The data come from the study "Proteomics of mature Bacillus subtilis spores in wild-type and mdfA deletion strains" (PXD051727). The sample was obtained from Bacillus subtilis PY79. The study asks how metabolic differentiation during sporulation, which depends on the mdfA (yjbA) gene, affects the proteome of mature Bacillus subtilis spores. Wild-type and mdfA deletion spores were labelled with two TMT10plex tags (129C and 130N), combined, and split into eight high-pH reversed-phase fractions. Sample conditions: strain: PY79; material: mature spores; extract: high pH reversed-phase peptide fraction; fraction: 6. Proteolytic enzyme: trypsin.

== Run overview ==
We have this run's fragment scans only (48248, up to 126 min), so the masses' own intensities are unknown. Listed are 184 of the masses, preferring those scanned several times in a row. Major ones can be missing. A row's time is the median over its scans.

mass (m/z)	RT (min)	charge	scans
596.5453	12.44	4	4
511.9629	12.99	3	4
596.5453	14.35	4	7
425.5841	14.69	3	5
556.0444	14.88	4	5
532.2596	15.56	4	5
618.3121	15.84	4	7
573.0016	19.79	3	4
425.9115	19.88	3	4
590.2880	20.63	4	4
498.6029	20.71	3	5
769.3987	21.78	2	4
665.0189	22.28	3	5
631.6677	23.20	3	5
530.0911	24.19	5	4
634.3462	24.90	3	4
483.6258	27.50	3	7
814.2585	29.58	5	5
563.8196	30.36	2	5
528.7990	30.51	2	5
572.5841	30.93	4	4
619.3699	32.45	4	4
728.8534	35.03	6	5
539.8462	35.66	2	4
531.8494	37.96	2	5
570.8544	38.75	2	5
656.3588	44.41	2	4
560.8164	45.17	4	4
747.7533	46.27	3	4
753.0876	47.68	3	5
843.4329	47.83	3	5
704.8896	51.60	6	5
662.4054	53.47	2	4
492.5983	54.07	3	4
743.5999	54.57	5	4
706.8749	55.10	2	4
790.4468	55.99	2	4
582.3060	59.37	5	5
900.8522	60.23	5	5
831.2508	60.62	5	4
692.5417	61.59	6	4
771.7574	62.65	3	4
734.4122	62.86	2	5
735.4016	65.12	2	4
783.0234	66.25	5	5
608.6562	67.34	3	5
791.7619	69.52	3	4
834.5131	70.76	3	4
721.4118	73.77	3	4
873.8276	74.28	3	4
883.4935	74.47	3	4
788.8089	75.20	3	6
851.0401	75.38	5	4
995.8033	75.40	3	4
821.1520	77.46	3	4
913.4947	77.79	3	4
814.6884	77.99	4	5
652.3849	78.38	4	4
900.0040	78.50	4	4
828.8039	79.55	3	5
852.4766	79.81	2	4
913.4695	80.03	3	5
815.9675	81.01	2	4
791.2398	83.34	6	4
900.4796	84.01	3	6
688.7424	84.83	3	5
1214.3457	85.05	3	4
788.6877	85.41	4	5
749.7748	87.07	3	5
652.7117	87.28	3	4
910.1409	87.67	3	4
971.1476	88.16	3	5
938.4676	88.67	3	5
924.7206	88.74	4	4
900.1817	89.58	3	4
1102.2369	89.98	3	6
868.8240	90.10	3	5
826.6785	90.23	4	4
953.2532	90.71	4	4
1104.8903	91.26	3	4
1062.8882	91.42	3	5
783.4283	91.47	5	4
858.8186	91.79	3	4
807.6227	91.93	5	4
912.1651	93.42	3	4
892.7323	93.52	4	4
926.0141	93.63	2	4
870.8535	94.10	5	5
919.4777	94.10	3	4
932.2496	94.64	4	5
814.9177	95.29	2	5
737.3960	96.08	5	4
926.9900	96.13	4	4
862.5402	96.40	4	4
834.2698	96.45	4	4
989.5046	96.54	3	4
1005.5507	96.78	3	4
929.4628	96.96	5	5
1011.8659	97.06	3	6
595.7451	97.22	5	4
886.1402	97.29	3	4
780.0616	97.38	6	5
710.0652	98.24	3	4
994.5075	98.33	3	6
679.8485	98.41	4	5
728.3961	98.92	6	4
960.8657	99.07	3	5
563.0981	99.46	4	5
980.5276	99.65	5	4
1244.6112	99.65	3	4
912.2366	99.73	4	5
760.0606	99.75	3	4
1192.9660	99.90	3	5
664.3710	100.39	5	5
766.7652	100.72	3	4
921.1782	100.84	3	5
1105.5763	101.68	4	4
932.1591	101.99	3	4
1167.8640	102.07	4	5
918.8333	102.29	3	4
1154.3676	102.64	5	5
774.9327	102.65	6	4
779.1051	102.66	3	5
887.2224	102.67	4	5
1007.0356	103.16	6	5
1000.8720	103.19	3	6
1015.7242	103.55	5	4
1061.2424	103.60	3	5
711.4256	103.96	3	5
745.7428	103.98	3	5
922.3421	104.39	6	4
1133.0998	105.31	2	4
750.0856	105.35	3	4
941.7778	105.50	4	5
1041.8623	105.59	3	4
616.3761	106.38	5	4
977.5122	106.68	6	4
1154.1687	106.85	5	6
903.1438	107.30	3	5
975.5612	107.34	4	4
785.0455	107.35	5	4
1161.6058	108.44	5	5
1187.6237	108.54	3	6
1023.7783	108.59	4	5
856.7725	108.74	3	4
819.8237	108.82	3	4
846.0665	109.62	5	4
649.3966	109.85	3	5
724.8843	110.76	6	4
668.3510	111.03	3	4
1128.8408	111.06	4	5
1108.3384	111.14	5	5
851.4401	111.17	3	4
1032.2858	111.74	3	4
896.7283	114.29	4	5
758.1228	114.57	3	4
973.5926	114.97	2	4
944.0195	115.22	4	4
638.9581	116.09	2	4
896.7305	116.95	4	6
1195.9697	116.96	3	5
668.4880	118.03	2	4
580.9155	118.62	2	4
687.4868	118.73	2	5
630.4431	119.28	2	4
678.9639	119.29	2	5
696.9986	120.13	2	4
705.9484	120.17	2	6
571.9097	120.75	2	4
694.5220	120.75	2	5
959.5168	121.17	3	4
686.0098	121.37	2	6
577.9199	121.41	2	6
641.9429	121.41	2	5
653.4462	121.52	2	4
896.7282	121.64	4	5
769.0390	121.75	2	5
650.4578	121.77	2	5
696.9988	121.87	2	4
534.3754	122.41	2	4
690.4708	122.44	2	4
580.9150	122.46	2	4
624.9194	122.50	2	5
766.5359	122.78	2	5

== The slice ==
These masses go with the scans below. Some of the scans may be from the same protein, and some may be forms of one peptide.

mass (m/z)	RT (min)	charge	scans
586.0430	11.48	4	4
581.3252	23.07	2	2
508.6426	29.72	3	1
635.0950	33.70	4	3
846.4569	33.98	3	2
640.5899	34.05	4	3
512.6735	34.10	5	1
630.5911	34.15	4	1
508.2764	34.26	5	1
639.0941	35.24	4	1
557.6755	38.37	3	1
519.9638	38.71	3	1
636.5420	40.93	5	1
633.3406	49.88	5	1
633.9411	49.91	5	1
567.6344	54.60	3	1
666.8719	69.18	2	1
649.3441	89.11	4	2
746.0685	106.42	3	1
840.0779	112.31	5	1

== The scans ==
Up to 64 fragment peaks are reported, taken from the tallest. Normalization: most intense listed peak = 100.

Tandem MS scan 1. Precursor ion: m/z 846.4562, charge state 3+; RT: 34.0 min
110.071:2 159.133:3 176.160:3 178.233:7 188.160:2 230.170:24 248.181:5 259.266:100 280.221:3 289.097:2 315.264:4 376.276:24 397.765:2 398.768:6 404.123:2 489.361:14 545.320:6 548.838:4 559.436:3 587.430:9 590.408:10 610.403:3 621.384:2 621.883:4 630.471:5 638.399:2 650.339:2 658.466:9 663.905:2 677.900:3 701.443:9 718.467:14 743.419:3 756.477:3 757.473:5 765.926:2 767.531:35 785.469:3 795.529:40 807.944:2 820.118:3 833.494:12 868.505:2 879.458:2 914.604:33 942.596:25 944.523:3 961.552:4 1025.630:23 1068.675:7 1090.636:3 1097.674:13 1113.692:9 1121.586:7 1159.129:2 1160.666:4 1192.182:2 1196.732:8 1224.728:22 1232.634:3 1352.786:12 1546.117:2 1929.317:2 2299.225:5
Match: [TMT6plex]-K[TMT6plex]AHFM[Oxidation]AQQC[Carbamidomethyl]QDQTLK[TMT6plex], 0.99
Ions assigned: {"y1": 376.276, "y2": 489.361, "y3": 590.408, "y4": 718.467, "y5": 833.494, "y6": 961.552, "y7": 1121.586, "b1": 587.430, "b2": 658.466, "b3": 795.529, "b4": 942.596, "b5 2+": 545.320, "b6": 1160.666, "y4-NH3": 701.443, "y6-NH3": 944.523, "b5-CH4SO": 1025.630, "b7-CH4SO": 1224.728, "b8-CH4SO": 1352.786, "a1": 559.436, "a2": 630.471, "a3": 767.531, "a4": 914.604, "internal QC[Carbamidomethyl]": 289.097, "internal C[Carbamidomethyl]QD": 404.123, "imm H": 110.071, "tag ion": 230.170}

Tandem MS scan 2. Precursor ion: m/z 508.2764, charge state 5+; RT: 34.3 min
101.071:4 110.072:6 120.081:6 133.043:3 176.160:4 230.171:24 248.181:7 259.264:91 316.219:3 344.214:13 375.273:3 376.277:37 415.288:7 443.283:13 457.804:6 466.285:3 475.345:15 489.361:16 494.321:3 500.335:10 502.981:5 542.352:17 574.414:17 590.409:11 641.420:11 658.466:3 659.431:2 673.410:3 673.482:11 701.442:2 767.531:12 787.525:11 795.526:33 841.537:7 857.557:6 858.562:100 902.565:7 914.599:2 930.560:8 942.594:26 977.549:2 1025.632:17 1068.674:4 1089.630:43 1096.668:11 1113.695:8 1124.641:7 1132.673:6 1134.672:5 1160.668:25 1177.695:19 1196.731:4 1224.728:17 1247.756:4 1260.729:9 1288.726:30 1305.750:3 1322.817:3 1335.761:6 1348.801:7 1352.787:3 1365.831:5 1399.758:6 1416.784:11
The same neutral mass as scan 1, in a different charge state and at about the same time. The peaks in common include that scan's b2, b3, b4, b6, y1, y2 and y3.
Match: [TMT6plex]-K[TMT6plex]AHFM[Oxidation]AQQC[Carbamidomethyl]QDQTLK[TMT6plex], 0.99
Ions assigned: {"y1": 376.277, "y2": 489.361, "y3": 590.409, "b2": 658.466, "b3": 795.526, "b4": 942.594, "b5": 1089.630, "b6": 1160.668, "b7": 1288.726, "b8": 1416.784, "y4-NH3": 701.442, "b5-CH4SO": 1025.632, "b6-CH4SO": 1096.668, "b7-CH4SO": 1224.728, "b8-CH4SO": 1352.787, "b8-NH3": 1399.758, "a3": 767.531, "a4": 914.599, "a6": 1132.673, "a7": 1260.729, "imm Q": 101.071, "imm H": 110.072, "imm F": 120.081, "imm C(cam)": 133.043, "tag ion": 230.171}

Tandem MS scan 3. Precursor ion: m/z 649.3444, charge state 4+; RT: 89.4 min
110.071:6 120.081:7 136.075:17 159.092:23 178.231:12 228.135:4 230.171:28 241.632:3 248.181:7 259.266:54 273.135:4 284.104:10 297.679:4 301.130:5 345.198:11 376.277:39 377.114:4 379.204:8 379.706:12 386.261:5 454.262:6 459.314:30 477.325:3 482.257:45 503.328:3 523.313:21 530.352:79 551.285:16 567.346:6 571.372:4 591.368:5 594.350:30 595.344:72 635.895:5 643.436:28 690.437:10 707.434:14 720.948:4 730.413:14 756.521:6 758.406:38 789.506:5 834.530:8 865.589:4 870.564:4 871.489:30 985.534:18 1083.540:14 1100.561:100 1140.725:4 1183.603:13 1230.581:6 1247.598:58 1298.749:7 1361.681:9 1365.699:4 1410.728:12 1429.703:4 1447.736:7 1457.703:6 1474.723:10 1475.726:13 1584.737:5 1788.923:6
Match: [TMT6plex]-DHLYLNDM[Oxidation]LNWNLLAM[Oxidation]K[TMT6plex], 0.99
Ions assigned: {"y1": 376.277, "y2": 523.313, "y3": 594.350, "y3 2+": 297.679, "y4": 707.434, "b1": 345.198, "b2": 482.257, "b2 2+": 241.632, "b3": 595.344, "b4": 758.406, "b4 2+": 379.706, "b5": 871.489, "b6": 985.534, "b7": 1100.561, "b8": 1247.598, "b10": 1474.723, "y2-CH4SO": 459.314, "y3-CH4SO": 530.352, "y4-CH4SO": 643.436, "y5-CH4SO": 756.521, "y6-CH4SO": 870.564, "b7-NH3": 1083.540, "b8-CH4SO": 1183.603, "b8-NH3": 1230.581, "b10-CH4SO": 1410.728, "b10-NH3": 1457.703, "a2": 454.262, "a3": 567.346, "a4": 730.413, "internal LN": 228.135, "internal NW-CO": 273.135, "internal NW": 301.130, "internal NDM[Oxidation]": 377.114, "imm H": 110.071, "imm Y": 136.075, "imm W": 159.092, "tag ion": 230.171, "b10 isotope": 1475.726}

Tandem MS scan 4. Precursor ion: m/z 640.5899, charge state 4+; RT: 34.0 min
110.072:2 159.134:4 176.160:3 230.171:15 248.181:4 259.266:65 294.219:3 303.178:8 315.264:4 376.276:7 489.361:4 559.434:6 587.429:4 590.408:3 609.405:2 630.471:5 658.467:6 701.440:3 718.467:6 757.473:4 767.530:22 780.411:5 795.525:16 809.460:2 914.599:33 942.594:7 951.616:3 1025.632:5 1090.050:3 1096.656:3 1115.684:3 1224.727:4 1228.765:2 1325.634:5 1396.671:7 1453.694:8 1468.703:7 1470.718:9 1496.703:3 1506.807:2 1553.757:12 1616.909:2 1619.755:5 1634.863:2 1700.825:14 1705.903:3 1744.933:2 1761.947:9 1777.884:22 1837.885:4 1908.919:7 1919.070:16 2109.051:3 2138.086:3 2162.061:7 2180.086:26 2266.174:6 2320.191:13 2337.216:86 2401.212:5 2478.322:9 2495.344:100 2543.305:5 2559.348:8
Against scan 1, this peptide measures about 21.98 Da heavier. The peaks in common include that scan's b1, b2, b3, b4, y1, y2, y3 and y4.
Match: [TMT6plex]-K[TMT6plex]AHFM[Oxidation]AQQC[Carbamidomethyl]QDQTLK[TMT6plex] with a sodium ion in place of a proton (+21.982 Da) (unlocalised), 0.75
Ions assigned: {"y1": 376.276, "y2": 489.361, "y3": 590.408, "y4": 718.467, "y10": 1470.718, "b1": 587.429, "b1 2+": 294.219, "b2": 658.467, "b3": 795.525, "b4": 942.594, "y4-NH3": 701.440, "y10-NH3": 1453.694, "y11-CH4SO": 1553.757, "y12-CH4SO": 1700.825, "y13-CH4SO": 1837.885, "y14-CH4SO": 1908.919, "b5-CH4SO": 1025.632, "b7-CH4SO": 1224.727, "b11-CH4SO": 1777.884, "a1": 559.434, "a2": 630.471, "a3": 767.530, "a4": 914.599, "precursor": 2559.348, "imm H": 110.072, "tag ion": 230.171}

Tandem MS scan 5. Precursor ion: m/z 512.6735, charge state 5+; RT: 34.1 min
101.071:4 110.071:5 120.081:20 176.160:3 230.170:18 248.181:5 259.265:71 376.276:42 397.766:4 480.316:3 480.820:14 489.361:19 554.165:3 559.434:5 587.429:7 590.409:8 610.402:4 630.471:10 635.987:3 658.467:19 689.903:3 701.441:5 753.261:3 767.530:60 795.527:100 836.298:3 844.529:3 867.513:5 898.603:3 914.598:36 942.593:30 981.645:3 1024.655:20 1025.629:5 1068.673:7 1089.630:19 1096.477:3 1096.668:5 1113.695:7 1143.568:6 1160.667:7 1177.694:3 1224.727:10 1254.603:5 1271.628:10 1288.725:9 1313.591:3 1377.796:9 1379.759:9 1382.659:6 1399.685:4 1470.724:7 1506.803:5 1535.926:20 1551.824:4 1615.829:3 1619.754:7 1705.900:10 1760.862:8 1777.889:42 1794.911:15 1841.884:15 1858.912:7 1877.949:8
Relative to scan 1, this peptide measures about 21.98 Da heavier. The peaks in common include that scan's b1, b2, b3, b4, b6, y1, y2 and y3. Shifted by that mass: that scan's y7 to 1143.568.
Match: [TMT6plex]-K[TMT6plex]AHFM[Oxidation]AQQC[Carbamidomethyl]QDQTLK[TMT6plex] + a sodium ion in place of a proton (+21.982 Da) (site open), 0.90
Ions assigned: {"y1": 376.276, "y2": 489.361, "y3": 590.409, "y7": 1143.568, "y8": 1271.628, "y9": 1399.685, "y10": 1470.724, "b1": 587.429, "b2": 658.467, "b3": 795.527, "b4": 942.593, "b5": 1089.630, "b6": 1160.667, "b7": 1288.725, "b11": 1841.884, "y4-NH3": 701.441, "y8-NH3": 1254.603, "y9-NH3": 1382.659, "b5-CH4SO": 1025.629, "b6-CH4SO": 1096.668, "b7-CH4SO": 1224.727, "b11-CH4SO": 1777.889, "a1": 559.434, "a2": 630.471, "a3": 767.530, "a4": 914.598, "internal QC[Carbamidomethyl]QD[Cation:Na]": 554.165, "imm Q": 101.071, "imm H": 110.071, "imm F": 120.081, "tag ion": 230.170}

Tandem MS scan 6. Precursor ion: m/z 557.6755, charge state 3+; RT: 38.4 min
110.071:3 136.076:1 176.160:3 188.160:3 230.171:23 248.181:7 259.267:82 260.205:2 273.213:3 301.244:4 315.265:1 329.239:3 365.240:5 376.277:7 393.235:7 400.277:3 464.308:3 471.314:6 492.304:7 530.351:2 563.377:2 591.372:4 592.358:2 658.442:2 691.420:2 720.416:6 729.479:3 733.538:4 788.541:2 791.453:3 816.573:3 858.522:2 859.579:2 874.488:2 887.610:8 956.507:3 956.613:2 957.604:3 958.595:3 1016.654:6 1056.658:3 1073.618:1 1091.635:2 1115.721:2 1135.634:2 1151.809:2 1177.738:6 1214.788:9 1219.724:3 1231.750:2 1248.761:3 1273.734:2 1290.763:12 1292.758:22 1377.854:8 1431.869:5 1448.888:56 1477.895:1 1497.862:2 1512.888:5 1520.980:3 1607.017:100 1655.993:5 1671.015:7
Match: [TMT6plex]-YVVEAM[Oxidation]K[TMT6plex]K[TMT6plex], 0.90
Ions assigned: {"y1": 376.277, "y2": 733.538, "b1": 393.235, "b2": 492.304, "b3": 591.372, "b4": 720.416, "b5": 791.453, "y3-CH4SO": 816.573, "y4-CH4SO": 887.610, "y5-CH4SO": 1016.654, "y6-CH4SO": 1115.721, "y7-CH4SO": 1214.788, "b6-CH4SO": 874.488, "b7-CH4SO": 1231.750, "a1": 365.240, "a2": 464.308, "a3": 563.377, "precursor": 1671.015, "imm Y": 136.076, "tag ion": 230.171}

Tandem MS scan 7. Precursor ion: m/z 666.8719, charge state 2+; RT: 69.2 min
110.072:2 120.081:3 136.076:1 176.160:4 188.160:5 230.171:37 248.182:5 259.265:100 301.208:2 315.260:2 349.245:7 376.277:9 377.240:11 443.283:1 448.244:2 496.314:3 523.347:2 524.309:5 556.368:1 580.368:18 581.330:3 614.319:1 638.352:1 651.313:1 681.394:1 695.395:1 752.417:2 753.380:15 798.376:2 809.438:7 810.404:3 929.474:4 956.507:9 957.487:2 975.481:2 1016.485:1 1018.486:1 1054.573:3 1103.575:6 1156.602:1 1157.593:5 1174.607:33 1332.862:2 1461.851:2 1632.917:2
Match: [TMT6plex]-FFGGDGFK[TMT6plex], 0.99
Ions assigned: {"y1": 376.277, "y2": 523.347, "y3": 580.368, "y4": 695.395, "y5": 752.417, "y6": 809.438, "y7": 956.507, "b1": 377.240, "b2": 524.309, "b3": 581.330, "b4": 638.352, "b5": 753.380, "b6": 810.404, "a1": 349.245, "a2": 496.314, "imm F": 120.081, "tag ion": 230.171}

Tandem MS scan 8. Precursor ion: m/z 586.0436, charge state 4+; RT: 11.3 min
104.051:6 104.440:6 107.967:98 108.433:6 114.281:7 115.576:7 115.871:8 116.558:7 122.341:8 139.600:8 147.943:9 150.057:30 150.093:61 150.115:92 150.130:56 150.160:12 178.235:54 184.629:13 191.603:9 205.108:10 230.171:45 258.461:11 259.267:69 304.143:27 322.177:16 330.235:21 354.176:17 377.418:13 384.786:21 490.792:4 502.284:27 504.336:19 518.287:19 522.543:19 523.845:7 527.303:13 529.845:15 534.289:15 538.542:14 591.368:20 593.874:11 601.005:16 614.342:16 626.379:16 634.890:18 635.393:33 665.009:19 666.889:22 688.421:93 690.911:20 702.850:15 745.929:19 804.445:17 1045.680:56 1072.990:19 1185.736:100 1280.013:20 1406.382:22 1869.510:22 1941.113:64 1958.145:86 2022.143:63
Match: unknown

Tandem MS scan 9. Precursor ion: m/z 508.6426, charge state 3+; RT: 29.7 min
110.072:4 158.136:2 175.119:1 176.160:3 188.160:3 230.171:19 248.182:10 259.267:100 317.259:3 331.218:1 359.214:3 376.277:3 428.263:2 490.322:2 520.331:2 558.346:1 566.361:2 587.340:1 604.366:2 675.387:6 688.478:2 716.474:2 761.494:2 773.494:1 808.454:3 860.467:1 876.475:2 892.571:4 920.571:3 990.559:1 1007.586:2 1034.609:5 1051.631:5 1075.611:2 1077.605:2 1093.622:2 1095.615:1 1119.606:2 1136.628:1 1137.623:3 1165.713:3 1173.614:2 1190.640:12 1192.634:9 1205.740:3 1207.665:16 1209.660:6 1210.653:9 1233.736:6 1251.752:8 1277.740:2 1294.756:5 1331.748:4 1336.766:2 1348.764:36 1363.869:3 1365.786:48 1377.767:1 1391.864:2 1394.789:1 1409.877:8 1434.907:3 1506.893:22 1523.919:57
Match: [TMT6plex]-EK[TMT6plex]GFNK[TMT6plex]N, 0.90
Ions assigned: {"y2": 490.322, "y3": 604.366, "y5": 808.454, "y6": 1165.713, "b1": 359.214, "b2": 716.474, "b3": 773.494, "b4": 920.571, "b5": 1034.609, "b6": 1391.864, "y3-NH3": 587.340, "a1": 331.218, "a2": 688.478, "a4": 892.571, "a6": 1363.869, "precursor": 1523.919, "tag ion": 230.171}

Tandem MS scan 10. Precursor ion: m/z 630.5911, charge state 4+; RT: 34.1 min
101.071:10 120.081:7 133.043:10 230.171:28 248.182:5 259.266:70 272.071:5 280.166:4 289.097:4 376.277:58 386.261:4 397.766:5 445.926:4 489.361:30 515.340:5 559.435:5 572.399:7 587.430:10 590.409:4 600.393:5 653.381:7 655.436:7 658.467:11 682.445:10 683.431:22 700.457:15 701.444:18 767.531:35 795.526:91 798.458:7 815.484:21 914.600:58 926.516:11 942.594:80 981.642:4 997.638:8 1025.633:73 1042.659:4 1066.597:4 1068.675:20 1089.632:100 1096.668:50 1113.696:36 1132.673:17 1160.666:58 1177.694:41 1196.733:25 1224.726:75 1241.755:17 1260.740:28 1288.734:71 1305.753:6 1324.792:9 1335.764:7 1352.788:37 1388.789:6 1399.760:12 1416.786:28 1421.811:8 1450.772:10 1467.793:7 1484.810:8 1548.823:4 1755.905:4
Relative to scan 2, the neutral mass is about 18.01 Da lighter. The peaks in common include scan 2's b3, b4, b5, b6, b7, b8, y1 and y2. Moved by the same mass: scan 2's y3 to 572.399.
Match: [TMT6plex]-K[TMT6plex]AHFM[Oxidation]AQQC[Carbamidomethyl]QDQT[Dehydrated]LK[TMT6plex], 0.80
Ions assigned: {"y1": 376.277, "y2": 489.361, "y3": 572.399, "y4": 700.457, "y5": 815.484, "b1": 587.430, "b2": 658.467, "b3": 795.526, "b4": 942.594, "b5": 1089.632, "b6": 1160.666, "b7": 1288.734, "b8": 1416.786, "y4-H2O": 682.445, "y4-NH3": 683.431, "y5-NH3": 798.458, "y6-NH3": 926.516, "b5-CH4SO": 1025.633, "b6-CH4SO": 1096.668, "b7-CH4SO": 1224.726, "b8-CH4SO": 1352.788, "b8-NH3": 1399.760, "b11-CH4SO": 1755.905, "a1": 559.435, "a3": 767.531, "a4": 914.600, "a6": 1132.673, "a7": 1260.740, "a8": 1388.789, "internal QC[Carbamidomethyl]": 289.097, "imm Q": 101.071, "imm F": 120.081, "imm C(cam)": 133.043, "tag ion": 230.171}

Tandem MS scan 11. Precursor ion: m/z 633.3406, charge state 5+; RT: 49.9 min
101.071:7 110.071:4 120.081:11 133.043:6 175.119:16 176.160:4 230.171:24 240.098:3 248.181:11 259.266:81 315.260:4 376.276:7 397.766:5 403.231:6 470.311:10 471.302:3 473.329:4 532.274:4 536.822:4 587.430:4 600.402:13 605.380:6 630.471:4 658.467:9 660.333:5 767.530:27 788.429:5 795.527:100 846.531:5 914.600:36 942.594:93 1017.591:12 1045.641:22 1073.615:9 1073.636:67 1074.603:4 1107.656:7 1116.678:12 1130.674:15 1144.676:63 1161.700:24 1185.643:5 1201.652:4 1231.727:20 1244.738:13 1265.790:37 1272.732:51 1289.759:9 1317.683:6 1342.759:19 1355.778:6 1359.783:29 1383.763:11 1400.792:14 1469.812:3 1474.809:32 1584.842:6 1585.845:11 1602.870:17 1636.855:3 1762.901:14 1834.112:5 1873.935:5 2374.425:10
Compared with scan 1, this peptide measures about 625.32 Da heavier. The peaks in common include scan 1's b1, b2, b3 and b4.
Match: [TMT6plex]-K[TMT6plex]AHFMAQQC[Carbamidomethyl]QDQTLK[TMT6plex]QELDR, 0.99
Ions assigned: {"y1": 175.119, "y3": 403.231, "y4": 532.274, "y5": 660.333, "y6": 1017.591, "y7": 1130.674, "y8": 1231.727, "y9": 1359.783, "y10": 1474.809, "y11": 1602.870, "y12": 1762.901, "b1": 587.430, "b2": 658.467, "b3": 795.527, "b4": 942.594, "b5": 1073.636, "b6": 1144.676, "b7": 1272.732, "b8": 1400.792, "y9-NH3": 1342.759, "y11-NH3": 1585.845, "y13-NH3": 1873.935, "b8-NH3": 1383.763, "a2": 630.471, "a3": 767.530, "a4": 914.600, "a5": 1045.641, "a6": 1116.678, "a7": 1244.738, "imm Q": 101.071, "imm H": 110.071, "imm F": 120.081, "imm C(cam)": 133.043, "tag ion": 230.171}

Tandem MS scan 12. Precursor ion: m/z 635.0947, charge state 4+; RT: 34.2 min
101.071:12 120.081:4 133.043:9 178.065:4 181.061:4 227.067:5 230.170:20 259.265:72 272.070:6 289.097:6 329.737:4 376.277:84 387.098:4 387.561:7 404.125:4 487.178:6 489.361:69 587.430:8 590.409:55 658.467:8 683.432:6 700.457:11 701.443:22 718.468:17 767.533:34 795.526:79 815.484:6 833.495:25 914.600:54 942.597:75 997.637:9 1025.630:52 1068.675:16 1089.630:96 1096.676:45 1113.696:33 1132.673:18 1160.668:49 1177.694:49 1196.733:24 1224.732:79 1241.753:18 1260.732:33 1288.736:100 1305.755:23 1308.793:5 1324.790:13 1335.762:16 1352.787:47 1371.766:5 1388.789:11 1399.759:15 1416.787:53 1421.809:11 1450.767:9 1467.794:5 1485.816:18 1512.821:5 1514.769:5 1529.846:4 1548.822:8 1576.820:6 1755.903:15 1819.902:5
The same neutral mass as scan 1, in a different charge state and at about the same time. Recurring here: scan 1's b3, b4, b6, y1, y2, y3, y4 and y5.
Match: [TMT6plex]-K[TMT6plex]AHFM[Oxidation]AQQC[Carbamidomethyl]QDQTLK[TMT6plex], 0.99
Ions assigned: {"y1": 376.277, "y2": 489.361, "y3": 590.409, "y4": 718.468, "y5": 833.495, "b1": 587.430, "b2": 658.467, "b2 2+": 329.737, "b3": 795.526, "b4": 942.597, "b5": 1089.630, "b6": 1160.668, "b6 3+": 387.561, "b7": 1288.736, "b8": 1416.787, "b9": 1576.820, "b11": 1819.902, "y4-H2O": 700.457, "y4-NH3": 701.443, "y5-H2O": 815.484, "b5-CH4SO": 1025.630, "b6-CH4SO": 1096.676, "b7-CH4SO": 1224.732, "b8-CH4SO": 1352.787, "b8-NH3": 1399.759, "b9-CH4SO": 1512.821, "b11-CH4SO": 1755.903, "a3": 767.533, "a4": 914.600, "a6": 1132.673, "a7": 1260.732, "a8": 1388.789, "a9": 1548.822, "internal QC[Carbamidomethyl]": 289.097, "internal C[Carbamidomethyl]QD": 404.125, "imm Q": 101.071, "imm F": 120.081, "imm C(cam)": 133.043, "tag ion": 230.170}

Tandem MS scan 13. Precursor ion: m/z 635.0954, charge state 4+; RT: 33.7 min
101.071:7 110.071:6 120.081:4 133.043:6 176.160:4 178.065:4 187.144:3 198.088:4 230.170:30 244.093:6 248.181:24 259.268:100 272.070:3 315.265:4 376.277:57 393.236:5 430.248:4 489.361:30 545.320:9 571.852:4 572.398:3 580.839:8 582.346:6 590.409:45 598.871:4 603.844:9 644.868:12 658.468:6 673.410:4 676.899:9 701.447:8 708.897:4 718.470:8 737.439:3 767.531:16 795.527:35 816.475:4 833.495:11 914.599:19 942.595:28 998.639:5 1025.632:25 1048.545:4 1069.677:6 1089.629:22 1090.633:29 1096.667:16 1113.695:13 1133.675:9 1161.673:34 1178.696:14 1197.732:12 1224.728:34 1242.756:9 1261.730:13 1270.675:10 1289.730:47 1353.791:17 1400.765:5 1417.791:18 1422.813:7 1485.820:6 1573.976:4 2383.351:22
The same precursor as scan 12 and at about the same time. Shared peaks include that scan's b3, b4, b5, y1, y2, y3, y4 and y5.
Match: [TMT6plex]-K[TMT6plex]AHFM[Oxidation]AQQC[Carbamidomethyl]QDQTLK[TMT6plex], 0.99
Ions assigned: {"y1": 376.277, "y2": 489.361, "y3": 590.409, "y4": 718.470, "y5": 833.495, "b2": 658.468, "b3": 795.527, "b4": 942.595, "b5": 1089.629, "b5 2+": 545.320, "b6 2+": 580.839, "b7 2+": 644.868, "b7 3+": 430.248, "b8 2+": 708.897, "y3-H2O": 572.398, "y4-NH3": 701.447, "y5-NH3": 816.475, "b5-CH4SO": 1025.632, "b6-CH4SO": 1096.667, "b7-CH4SO": 1224.728, "a3": 767.531, "a4": 914.599, "imm Q": 101.071, "imm H": 110.071, "imm F": 120.081, "imm C(cam)": 133.043, "tag ion": 230.170, "b5 isotope": 1090.633}

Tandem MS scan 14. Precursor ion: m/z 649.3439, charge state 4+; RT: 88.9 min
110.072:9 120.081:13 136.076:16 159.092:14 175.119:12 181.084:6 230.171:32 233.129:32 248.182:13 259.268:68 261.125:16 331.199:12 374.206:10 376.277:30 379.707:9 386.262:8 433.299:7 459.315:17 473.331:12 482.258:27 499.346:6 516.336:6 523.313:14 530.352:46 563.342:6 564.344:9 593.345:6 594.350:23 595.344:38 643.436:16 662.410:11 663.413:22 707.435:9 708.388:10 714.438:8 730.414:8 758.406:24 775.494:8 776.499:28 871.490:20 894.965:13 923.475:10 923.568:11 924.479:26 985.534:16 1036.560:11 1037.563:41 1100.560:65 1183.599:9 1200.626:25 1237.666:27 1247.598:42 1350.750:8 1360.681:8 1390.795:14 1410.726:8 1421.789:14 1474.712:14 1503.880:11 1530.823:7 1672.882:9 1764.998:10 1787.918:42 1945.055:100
Same precursor as scan 3. Recurring here: that scan's b5, b6, b7, b8, y1, y2, y3 and y4.
Match: [TMT6plex]-DHLYLNDM[Oxidation]LNWNLLAM[Oxidation]K[TMT6plex], 0.99
Ions assigned: {"y1": 376.277, "y2": 523.313, "y3": 594.350, "y4": 707.435, "b2": 482.258, "b3": 595.344, "b4": 758.406, "b4 2+": 379.707, "b5": 871.490, "b6": 985.534, "b7": 1100.560, "b8": 1247.598, "b9": 1360.681, "y2-CH4SO": 459.315, "y3-CH4SO": 530.352, "y4-CH4SO": 643.436, "b8-CH4SO": 1183.599, "b10-CH4SO": 1410.726, "a4": 730.414, "imm H": 110.072, "imm Y": 136.076, "imm W": 159.092, "tag ion": 230.171}

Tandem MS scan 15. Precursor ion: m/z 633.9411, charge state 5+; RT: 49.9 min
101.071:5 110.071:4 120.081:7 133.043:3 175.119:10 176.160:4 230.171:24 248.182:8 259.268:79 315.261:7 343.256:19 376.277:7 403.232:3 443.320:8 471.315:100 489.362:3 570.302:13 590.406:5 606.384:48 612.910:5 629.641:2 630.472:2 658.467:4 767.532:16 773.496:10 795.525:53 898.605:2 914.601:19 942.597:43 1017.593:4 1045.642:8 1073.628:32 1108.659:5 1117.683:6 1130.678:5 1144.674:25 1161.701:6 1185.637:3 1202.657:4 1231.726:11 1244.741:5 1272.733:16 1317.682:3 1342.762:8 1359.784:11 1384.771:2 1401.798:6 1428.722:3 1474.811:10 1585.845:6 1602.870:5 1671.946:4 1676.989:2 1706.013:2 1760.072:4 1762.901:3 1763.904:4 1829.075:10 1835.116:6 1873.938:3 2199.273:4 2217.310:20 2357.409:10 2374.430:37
Match: [TMT6plex]-K[TMT6plex]AHFMAQQC[Carbamidomethyl]QDQTLK[TMT6plex]QELDR at M+3, 0.90; or [TMT6plex]-K[TMT6plex]AHFMAQQ[Deamidated]C[Carbamidomethyl]QDQTLK[TMT6plex]QELDR at M+2, 0.10
Ions assigned for the leading candidate: {"y1": 175.119, "y3": 403.232, "y6": 1017.593, "y7": 1130.678, "y8": 1231.726, "y9": 1359.784, "y10": 1474.811, "y11": 1602.870, "y12": 1762.901, "b2": 658.467, "b3": 795.525, "b4": 942.597, "b5": 1073.628, "b6": 1144.674, "b7": 1272.733, "y9-NH3": 1342.762, "y11-NH3": 1585.845, "y13-NH3": 1873.938, "a2": 630.472, "a3": 767.532, "a4": 914.601, "a5": 1045.642, "a7": 1244.741, "imm Q": 101.071, "imm H": 110.071, "imm F": 120.081, "imm C(cam)": 133.043, "tag ion": 230.171, "y12 isotope": 1763.904}

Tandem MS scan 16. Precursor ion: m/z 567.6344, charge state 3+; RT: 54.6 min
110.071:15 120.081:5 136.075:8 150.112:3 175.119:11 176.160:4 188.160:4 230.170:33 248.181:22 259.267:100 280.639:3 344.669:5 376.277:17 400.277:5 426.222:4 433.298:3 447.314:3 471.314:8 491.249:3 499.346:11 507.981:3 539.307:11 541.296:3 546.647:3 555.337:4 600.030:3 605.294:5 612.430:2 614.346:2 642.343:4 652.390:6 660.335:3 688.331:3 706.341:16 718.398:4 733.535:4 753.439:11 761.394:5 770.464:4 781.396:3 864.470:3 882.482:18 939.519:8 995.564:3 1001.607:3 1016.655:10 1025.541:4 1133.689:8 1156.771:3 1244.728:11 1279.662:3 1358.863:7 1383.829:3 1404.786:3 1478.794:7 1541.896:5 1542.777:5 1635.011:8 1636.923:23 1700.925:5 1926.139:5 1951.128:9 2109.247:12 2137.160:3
Match: [TMT6plex]-M[Oxidation]NNTIETILNHR, 0.99
Ions assigned: {"y1": 175.119, "y3": 426.222, "y4": 539.307, "y5": 652.390, "y6": 753.439, "y7": 882.482, "y8": 995.564, "b2": 491.249, "b3": 605.294, "b4": 706.341, "y7-H2O": 864.470, "b3-CH4SO": 541.296, "b4-CH4SO": 642.343, "b4-H2O": 688.331, "imm H": 110.071, "tag ion": 230.170}

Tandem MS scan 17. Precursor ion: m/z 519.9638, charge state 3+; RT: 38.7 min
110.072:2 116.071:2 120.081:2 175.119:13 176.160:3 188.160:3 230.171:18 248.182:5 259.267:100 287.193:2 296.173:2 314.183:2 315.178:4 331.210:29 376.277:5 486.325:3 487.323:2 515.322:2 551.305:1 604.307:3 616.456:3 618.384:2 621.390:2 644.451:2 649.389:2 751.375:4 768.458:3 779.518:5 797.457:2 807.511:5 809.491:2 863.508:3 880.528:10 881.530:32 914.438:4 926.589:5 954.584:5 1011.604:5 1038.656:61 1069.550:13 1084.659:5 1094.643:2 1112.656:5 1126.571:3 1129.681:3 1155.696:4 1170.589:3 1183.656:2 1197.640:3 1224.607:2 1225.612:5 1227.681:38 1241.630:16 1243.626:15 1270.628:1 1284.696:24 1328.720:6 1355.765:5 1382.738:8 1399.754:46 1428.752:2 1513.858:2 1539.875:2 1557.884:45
Match: [TMT6plex]-GK[TMT6plex]YFGTDGVR, 0.99
Ions assigned: {"y1": 175.119, "y3": 331.210, "y6": 604.307, "y7": 751.375, "y8": 914.438, "b1": 287.193, "b2": 644.451, "b3": 807.511, "b4": 954.584, "b5": 1011.604, "b6": 1112.656, "b7": 1227.681, "b8": 1284.696, "y3-NH3": 314.183, "b6-H2O": 1094.643, "a2": 616.456, "a3": 779.518, "a4": 926.589, "a6": 1084.659, "precursor": 1557.884, "imm F": 120.081, "tag ion": 230.171}

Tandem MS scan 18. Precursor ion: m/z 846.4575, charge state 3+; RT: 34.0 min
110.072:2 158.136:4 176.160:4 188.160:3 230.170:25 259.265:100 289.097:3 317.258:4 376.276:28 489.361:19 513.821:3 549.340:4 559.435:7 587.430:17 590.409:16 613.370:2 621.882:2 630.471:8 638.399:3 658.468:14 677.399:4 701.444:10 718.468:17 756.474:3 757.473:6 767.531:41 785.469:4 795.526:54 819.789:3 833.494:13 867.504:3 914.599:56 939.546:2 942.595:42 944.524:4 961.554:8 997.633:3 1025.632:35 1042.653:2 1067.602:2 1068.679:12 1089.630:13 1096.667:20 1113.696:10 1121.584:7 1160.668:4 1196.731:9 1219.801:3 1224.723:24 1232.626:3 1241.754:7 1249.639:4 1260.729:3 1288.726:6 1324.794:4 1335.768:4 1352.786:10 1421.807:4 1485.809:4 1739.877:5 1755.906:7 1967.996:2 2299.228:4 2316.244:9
Same neutral mass as scan 12, in a different charge state and at about the same time. Recurring here: scan 12's b5, b6, b7, y1, y2, y3, y4 and y5.
Match: [TMT6plex]-K[TMT6plex]AHFM[Oxidation]AQQC[Carbamidomethyl]QDQTLK[TMT6plex], 0.99
Ions assigned: {"y1": 376.276, "y2": 489.361, "y3": 590.409, "y4": 718.468, "y5": 833.494, "y6": 961.554, "y7": 1121.584, "y8": 1249.639, "b1": 587.430, "b2": 658.468, "b3": 795.526, "b4": 942.595, "b5": 1089.630, "b6": 1160.668, "b7": 1288.726, "y4-NH3": 701.444, "y6-NH3": 944.524, "y8-NH3": 1232.626, "b5-CH4SO": 1025.632, "b6-CH4SO": 1096.667, "b7-CH4SO": 1224.723, "b8-CH4SO": 1352.786, "b11-CH4SO": 1755.906, "a1": 559.435, "a2": 630.471, "a3": 767.531, "a4": 914.599, "a7": 1260.729, "internal QC[Carbamidomethyl]": 289.097, "imm H": 110.072, "tag ion": 230.170}

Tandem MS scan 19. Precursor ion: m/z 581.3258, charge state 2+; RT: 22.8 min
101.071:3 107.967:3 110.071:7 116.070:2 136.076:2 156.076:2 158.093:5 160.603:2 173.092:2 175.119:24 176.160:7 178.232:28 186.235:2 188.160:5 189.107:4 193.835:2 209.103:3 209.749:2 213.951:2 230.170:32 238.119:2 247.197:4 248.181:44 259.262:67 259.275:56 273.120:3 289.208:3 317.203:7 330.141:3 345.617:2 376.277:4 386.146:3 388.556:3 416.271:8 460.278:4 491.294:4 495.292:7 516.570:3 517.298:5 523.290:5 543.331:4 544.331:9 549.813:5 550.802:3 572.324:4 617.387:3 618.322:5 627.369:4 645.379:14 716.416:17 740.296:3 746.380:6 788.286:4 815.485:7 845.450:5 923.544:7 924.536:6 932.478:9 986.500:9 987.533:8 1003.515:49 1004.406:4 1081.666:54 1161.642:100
Match: [TMT6plex]-SVQTAVGDR, 0.99
Ions assigned: {"y1": 175.119, "y6": 618.322, "y7": 746.380, "y8": 845.450, "b1": 317.203, "b2": 416.271, "b3": 544.331, "b4": 645.379, "b5": 716.416, "b6": 815.485, "b8": 987.533, "y1-NH3": 158.093, "y2-NH3": 273.120, "y3-NH3": 330.141, "b4-H2O": 627.369, "a1": 289.208, "a4": 617.387, "precursor-H2O 2+": 572.324, "precursor": 1161.642, "imm Q": 101.071, "tag ion": 230.170}

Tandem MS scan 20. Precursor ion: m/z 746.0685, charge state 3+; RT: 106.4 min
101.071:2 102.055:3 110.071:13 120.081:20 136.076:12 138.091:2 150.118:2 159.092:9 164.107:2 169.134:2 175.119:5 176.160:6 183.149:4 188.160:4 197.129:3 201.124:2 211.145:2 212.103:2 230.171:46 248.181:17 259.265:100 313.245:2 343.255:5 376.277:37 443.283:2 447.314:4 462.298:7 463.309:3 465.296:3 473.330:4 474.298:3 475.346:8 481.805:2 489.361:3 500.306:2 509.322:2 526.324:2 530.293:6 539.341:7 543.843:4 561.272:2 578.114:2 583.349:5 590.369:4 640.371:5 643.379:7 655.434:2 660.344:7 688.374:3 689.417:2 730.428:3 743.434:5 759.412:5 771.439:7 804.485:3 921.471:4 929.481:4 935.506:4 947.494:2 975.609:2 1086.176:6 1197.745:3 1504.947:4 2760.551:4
Match: [TMT6plex]-DDTVVSTVMSNLGFYK[TMT6plex] at M+2, 0.90
Ions assigned: {"y1": 376.277, "y2": 539.341, "y4": 743.434, "b3": 561.272, "b4": 660.344, "b5": 759.412, "b7": 947.494, "b7-H2O": 929.481, "imm F": 120.081, "imm Y": 136.076, "tag ion": 230.171}

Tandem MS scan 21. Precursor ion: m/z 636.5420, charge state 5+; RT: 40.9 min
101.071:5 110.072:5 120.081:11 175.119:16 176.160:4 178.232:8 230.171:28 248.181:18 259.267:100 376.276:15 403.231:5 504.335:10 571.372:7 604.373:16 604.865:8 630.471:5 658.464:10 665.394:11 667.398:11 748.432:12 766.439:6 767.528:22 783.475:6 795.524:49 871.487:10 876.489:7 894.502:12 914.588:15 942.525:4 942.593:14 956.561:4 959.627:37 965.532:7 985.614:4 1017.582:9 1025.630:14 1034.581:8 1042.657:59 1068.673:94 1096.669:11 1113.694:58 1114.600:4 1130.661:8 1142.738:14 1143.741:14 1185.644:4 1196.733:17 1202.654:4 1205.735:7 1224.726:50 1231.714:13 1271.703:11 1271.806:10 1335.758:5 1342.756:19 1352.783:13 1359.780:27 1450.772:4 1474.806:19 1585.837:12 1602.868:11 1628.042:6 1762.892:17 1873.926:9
Compared with scan 11, the neutral mass is about 16.01 Da heavier. The peaks in common include scan 11's y3, y6, y7, y8, y9, y10, y11 and y12.
Match: [TMT6plex]-K[TMT6plex]AHFM[Oxidation]AQQC[Carbamidomethyl]QDQTLK[TMT6plex]QELDR, 0.99
Ions assigned: {"y1": 175.119, "y3": 403.231, "y6": 1017.582, "y7": 1130.661, "y8": 1231.714, "y9": 1359.780, "y10": 1474.806, "y11": 1602.868, "y12": 1762.892, "b2": 658.464, "b3": 795.524, "b4": 942.593, "y9-NH3": 1342.756, "y11-NH3": 1585.837, "y13-NH3": 1873.926, "b5-CH4SO": 1025.630, "b6-CH4SO": 1096.669, "b7-CH4SO": 1224.726, "b7-NH3": 1271.703, "b8-CH4SO": 1352.783, "a2": 630.471, "a3": 767.528, "imm Q": 101.071, "imm H": 110.072, "imm F": 120.081, "tag ion": 230.171}

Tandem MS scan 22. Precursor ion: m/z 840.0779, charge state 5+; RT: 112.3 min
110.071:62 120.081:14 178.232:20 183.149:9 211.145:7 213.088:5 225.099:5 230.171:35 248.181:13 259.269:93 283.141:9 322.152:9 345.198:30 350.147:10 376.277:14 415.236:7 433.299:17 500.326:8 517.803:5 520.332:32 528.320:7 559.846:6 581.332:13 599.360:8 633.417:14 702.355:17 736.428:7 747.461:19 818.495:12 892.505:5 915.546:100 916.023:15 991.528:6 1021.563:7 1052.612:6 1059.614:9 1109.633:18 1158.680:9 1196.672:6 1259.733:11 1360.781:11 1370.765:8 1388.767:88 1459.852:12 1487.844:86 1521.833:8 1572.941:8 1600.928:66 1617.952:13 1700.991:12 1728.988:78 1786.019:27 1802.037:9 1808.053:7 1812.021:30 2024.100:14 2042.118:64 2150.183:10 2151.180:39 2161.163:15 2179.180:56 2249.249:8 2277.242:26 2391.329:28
Match: [TMT6plex]-NELDK[TMT6plex]VTEVLQTPDHVLPLFGLAVGHPANLSGK[TMT6plex], 0.90
Ions assigned: {"y1": 376.277, "y2": 433.299, "y3": 520.332, "y4": 633.417, "y5": 747.461, "y6": 818.495, "y7": 915.546, "y8": 1052.612, "y9": 1109.633, "b16": 2277.242, "y8-H2O 2+": 517.803, "b8-NH3": 1370.765, "b12-NH3": 1812.021, "b14-NH3": 2024.100, "b15-NH3": 2161.163, "internal PAN": 283.141, "internal PDH": 350.147, "internal PLFG": 415.236, "internal PLFGL": 528.320, "internal PLFGLA": 599.360, "imm H": 110.071, "imm F": 120.081, "tag ion": 230.171}

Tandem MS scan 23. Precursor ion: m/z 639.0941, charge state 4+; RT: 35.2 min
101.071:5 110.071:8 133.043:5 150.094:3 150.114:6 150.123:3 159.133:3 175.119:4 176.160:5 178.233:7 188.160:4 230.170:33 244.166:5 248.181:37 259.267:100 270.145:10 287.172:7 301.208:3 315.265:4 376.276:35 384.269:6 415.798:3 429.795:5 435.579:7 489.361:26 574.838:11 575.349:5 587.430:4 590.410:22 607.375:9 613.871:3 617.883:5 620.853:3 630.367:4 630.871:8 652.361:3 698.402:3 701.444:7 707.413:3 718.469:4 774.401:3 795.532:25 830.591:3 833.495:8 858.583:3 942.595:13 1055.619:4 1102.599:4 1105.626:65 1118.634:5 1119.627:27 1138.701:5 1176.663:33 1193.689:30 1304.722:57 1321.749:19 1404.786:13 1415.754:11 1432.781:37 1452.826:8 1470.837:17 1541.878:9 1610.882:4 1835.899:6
Compared with scan 13, this peptide measures about 15.99 Da heavier. The peaks in common include that scan's b3, b4, y1, y2, y3, y4 and y5. Moved by the same mass, divided by the ion's charge: scan 13's b5 to 1105.626, b7 3+ to 435.579.
Match: [TMT6plex]-K[TMT6plex]AHFM[Dioxidation]AQQC[Carbamidomethyl]QDQTLK[TMT6plex], 0.90
Ions assigned: {"y1": 376.276, "y2": 489.361, "y3": 590.410, "y4": 718.469, "y5": 833.495, "b1": 587.430, "b3": 795.532, "b4": 942.595, "b5": 1105.626, "b6": 1176.663, "b7": 1304.722, "b7 3+": 435.579, "b8": 1432.781, "b11": 1835.899, "y4-NH3": 701.444, "b8-NH3": 1415.754, "a8": 1404.786, "imm Q": 101.071, "imm H": 110.071, "imm C(cam)": 133.043, "tag ion": 230.170}

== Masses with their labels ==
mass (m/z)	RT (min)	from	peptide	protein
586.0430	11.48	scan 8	not assigned	-
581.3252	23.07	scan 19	[TMT6plex]-SVQTAVGDR	glmM
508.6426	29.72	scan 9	[TMT6plex]-EK[TMT6plex]GFNK[TMT6plex]N	nfrA1
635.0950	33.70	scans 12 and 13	[TMT6plex]-K[TMT6plex]AHFM[Oxidation]AQQC[Carbamidomethyl]QDQTLK[TMT6plex]	yuzM
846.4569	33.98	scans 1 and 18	[TMT6plex]-K[TMT6plex]AHFM[Oxidation]AQQC[Carbamidomethyl]QDQTLK[TMT6plex]	yuzM
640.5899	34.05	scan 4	[TMT6plex]-K[TMT6plex]AHFM[Oxidation]AQQC[Carbamidomethyl]QDQTLK[TMT6plex], carrying a sodium ion in place of a proton (+21.982 Da) at an undetermined site (uncertain)	yuzM, if the peptide is right
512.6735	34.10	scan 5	[TMT6plex]-K[TMT6plex]AHFM[Oxidation]AQQC[Carbamidomethyl]QDQTLK[TMT6plex], carrying a sodium ion in place of a proton (+21.982 Da) at an undetermined site	yuzM
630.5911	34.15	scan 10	[TMT6plex]-K[TMT6plex]AHFM[Oxidation]AQQC[Carbamidomethyl]QDQT[Dehydrated]LK[TMT6plex] (uncertain)	yuzM, if the peptide is right
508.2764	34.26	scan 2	[TMT6plex]-K[TMT6plex]AHFM[Oxidation]AQQC[Carbamidomethyl]QDQTLK[TMT6plex]	yuzM
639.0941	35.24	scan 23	[TMT6plex]-K[TMT6plex]AHFM[Dioxidation]AQQC[Carbamidomethyl]QDQTLK[TMT6plex]	yuzM
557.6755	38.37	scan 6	[TMT6plex]-YVVEAM[Oxidation]K[TMT6plex]K[TMT6plex]	glmM
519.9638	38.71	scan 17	[TMT6plex]-GK[TMT6plex]YFGTDGVR	glmM
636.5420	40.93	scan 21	[TMT6plex]-K[TMT6plex]AHFM[Oxidation]AQQC[Carbamidomethyl]QDQTLK[TMT6plex]QELDR	yuzM
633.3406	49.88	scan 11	[TMT6plex]-K[TMT6plex]AHFMAQQC[Carbamidomethyl]QDQTLK[TMT6plex]QELDR	yuzM
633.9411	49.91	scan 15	[TMT6plex]-K[TMT6plex]AHFMAQQC[Carbamidomethyl]QDQTLK[TMT6plex]QELDR at M+3	yuzM
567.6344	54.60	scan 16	[TMT6plex]-M[Oxidation]NNTIETILNHR	nfrA1
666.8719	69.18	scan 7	[TMT6plex]-FFGGDGFK[TMT6plex]	glmM
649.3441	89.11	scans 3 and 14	[TMT6plex]-DHLYLNDM[Oxidation]LNWNLLAM[Oxidation]K[TMT6plex]	yuzM
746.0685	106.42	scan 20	[TMT6plex]-DDTVVSTVMSNLGFYK[TMT6plex] at M+2	glmM
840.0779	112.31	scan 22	[TMT6plex]-NELDK[TMT6plex]VTEVLQTPDHVLPLFGLAVGHPANLSGK[TMT6plex]	nfrA1

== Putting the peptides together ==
- Scans 1, 2, 3, 5, 11, 12, 13, 14, 15, 18, 21 and 23: 3 peptides of Uncharacterized protein YuzM (yuzM, C0H3R1). These scans cover residues 18-54 of its 81 residues. Scans 4 and 10 may belong here too.
- Scans 6, 7, 17, 19 and 20: 5 peptides of Phosphoglucosamine mutase (glmM, O34824). These scans cover residues 2-11, 111-118, 277-292 and 301-317 of its 448 residues.
- Scans 9, 16 and 22: 3 peptides of FMN reductase (NADPH) (nfrA1, P39605). These scans cover residues 1-12, 140-172 and 243-249 of its 249 residues.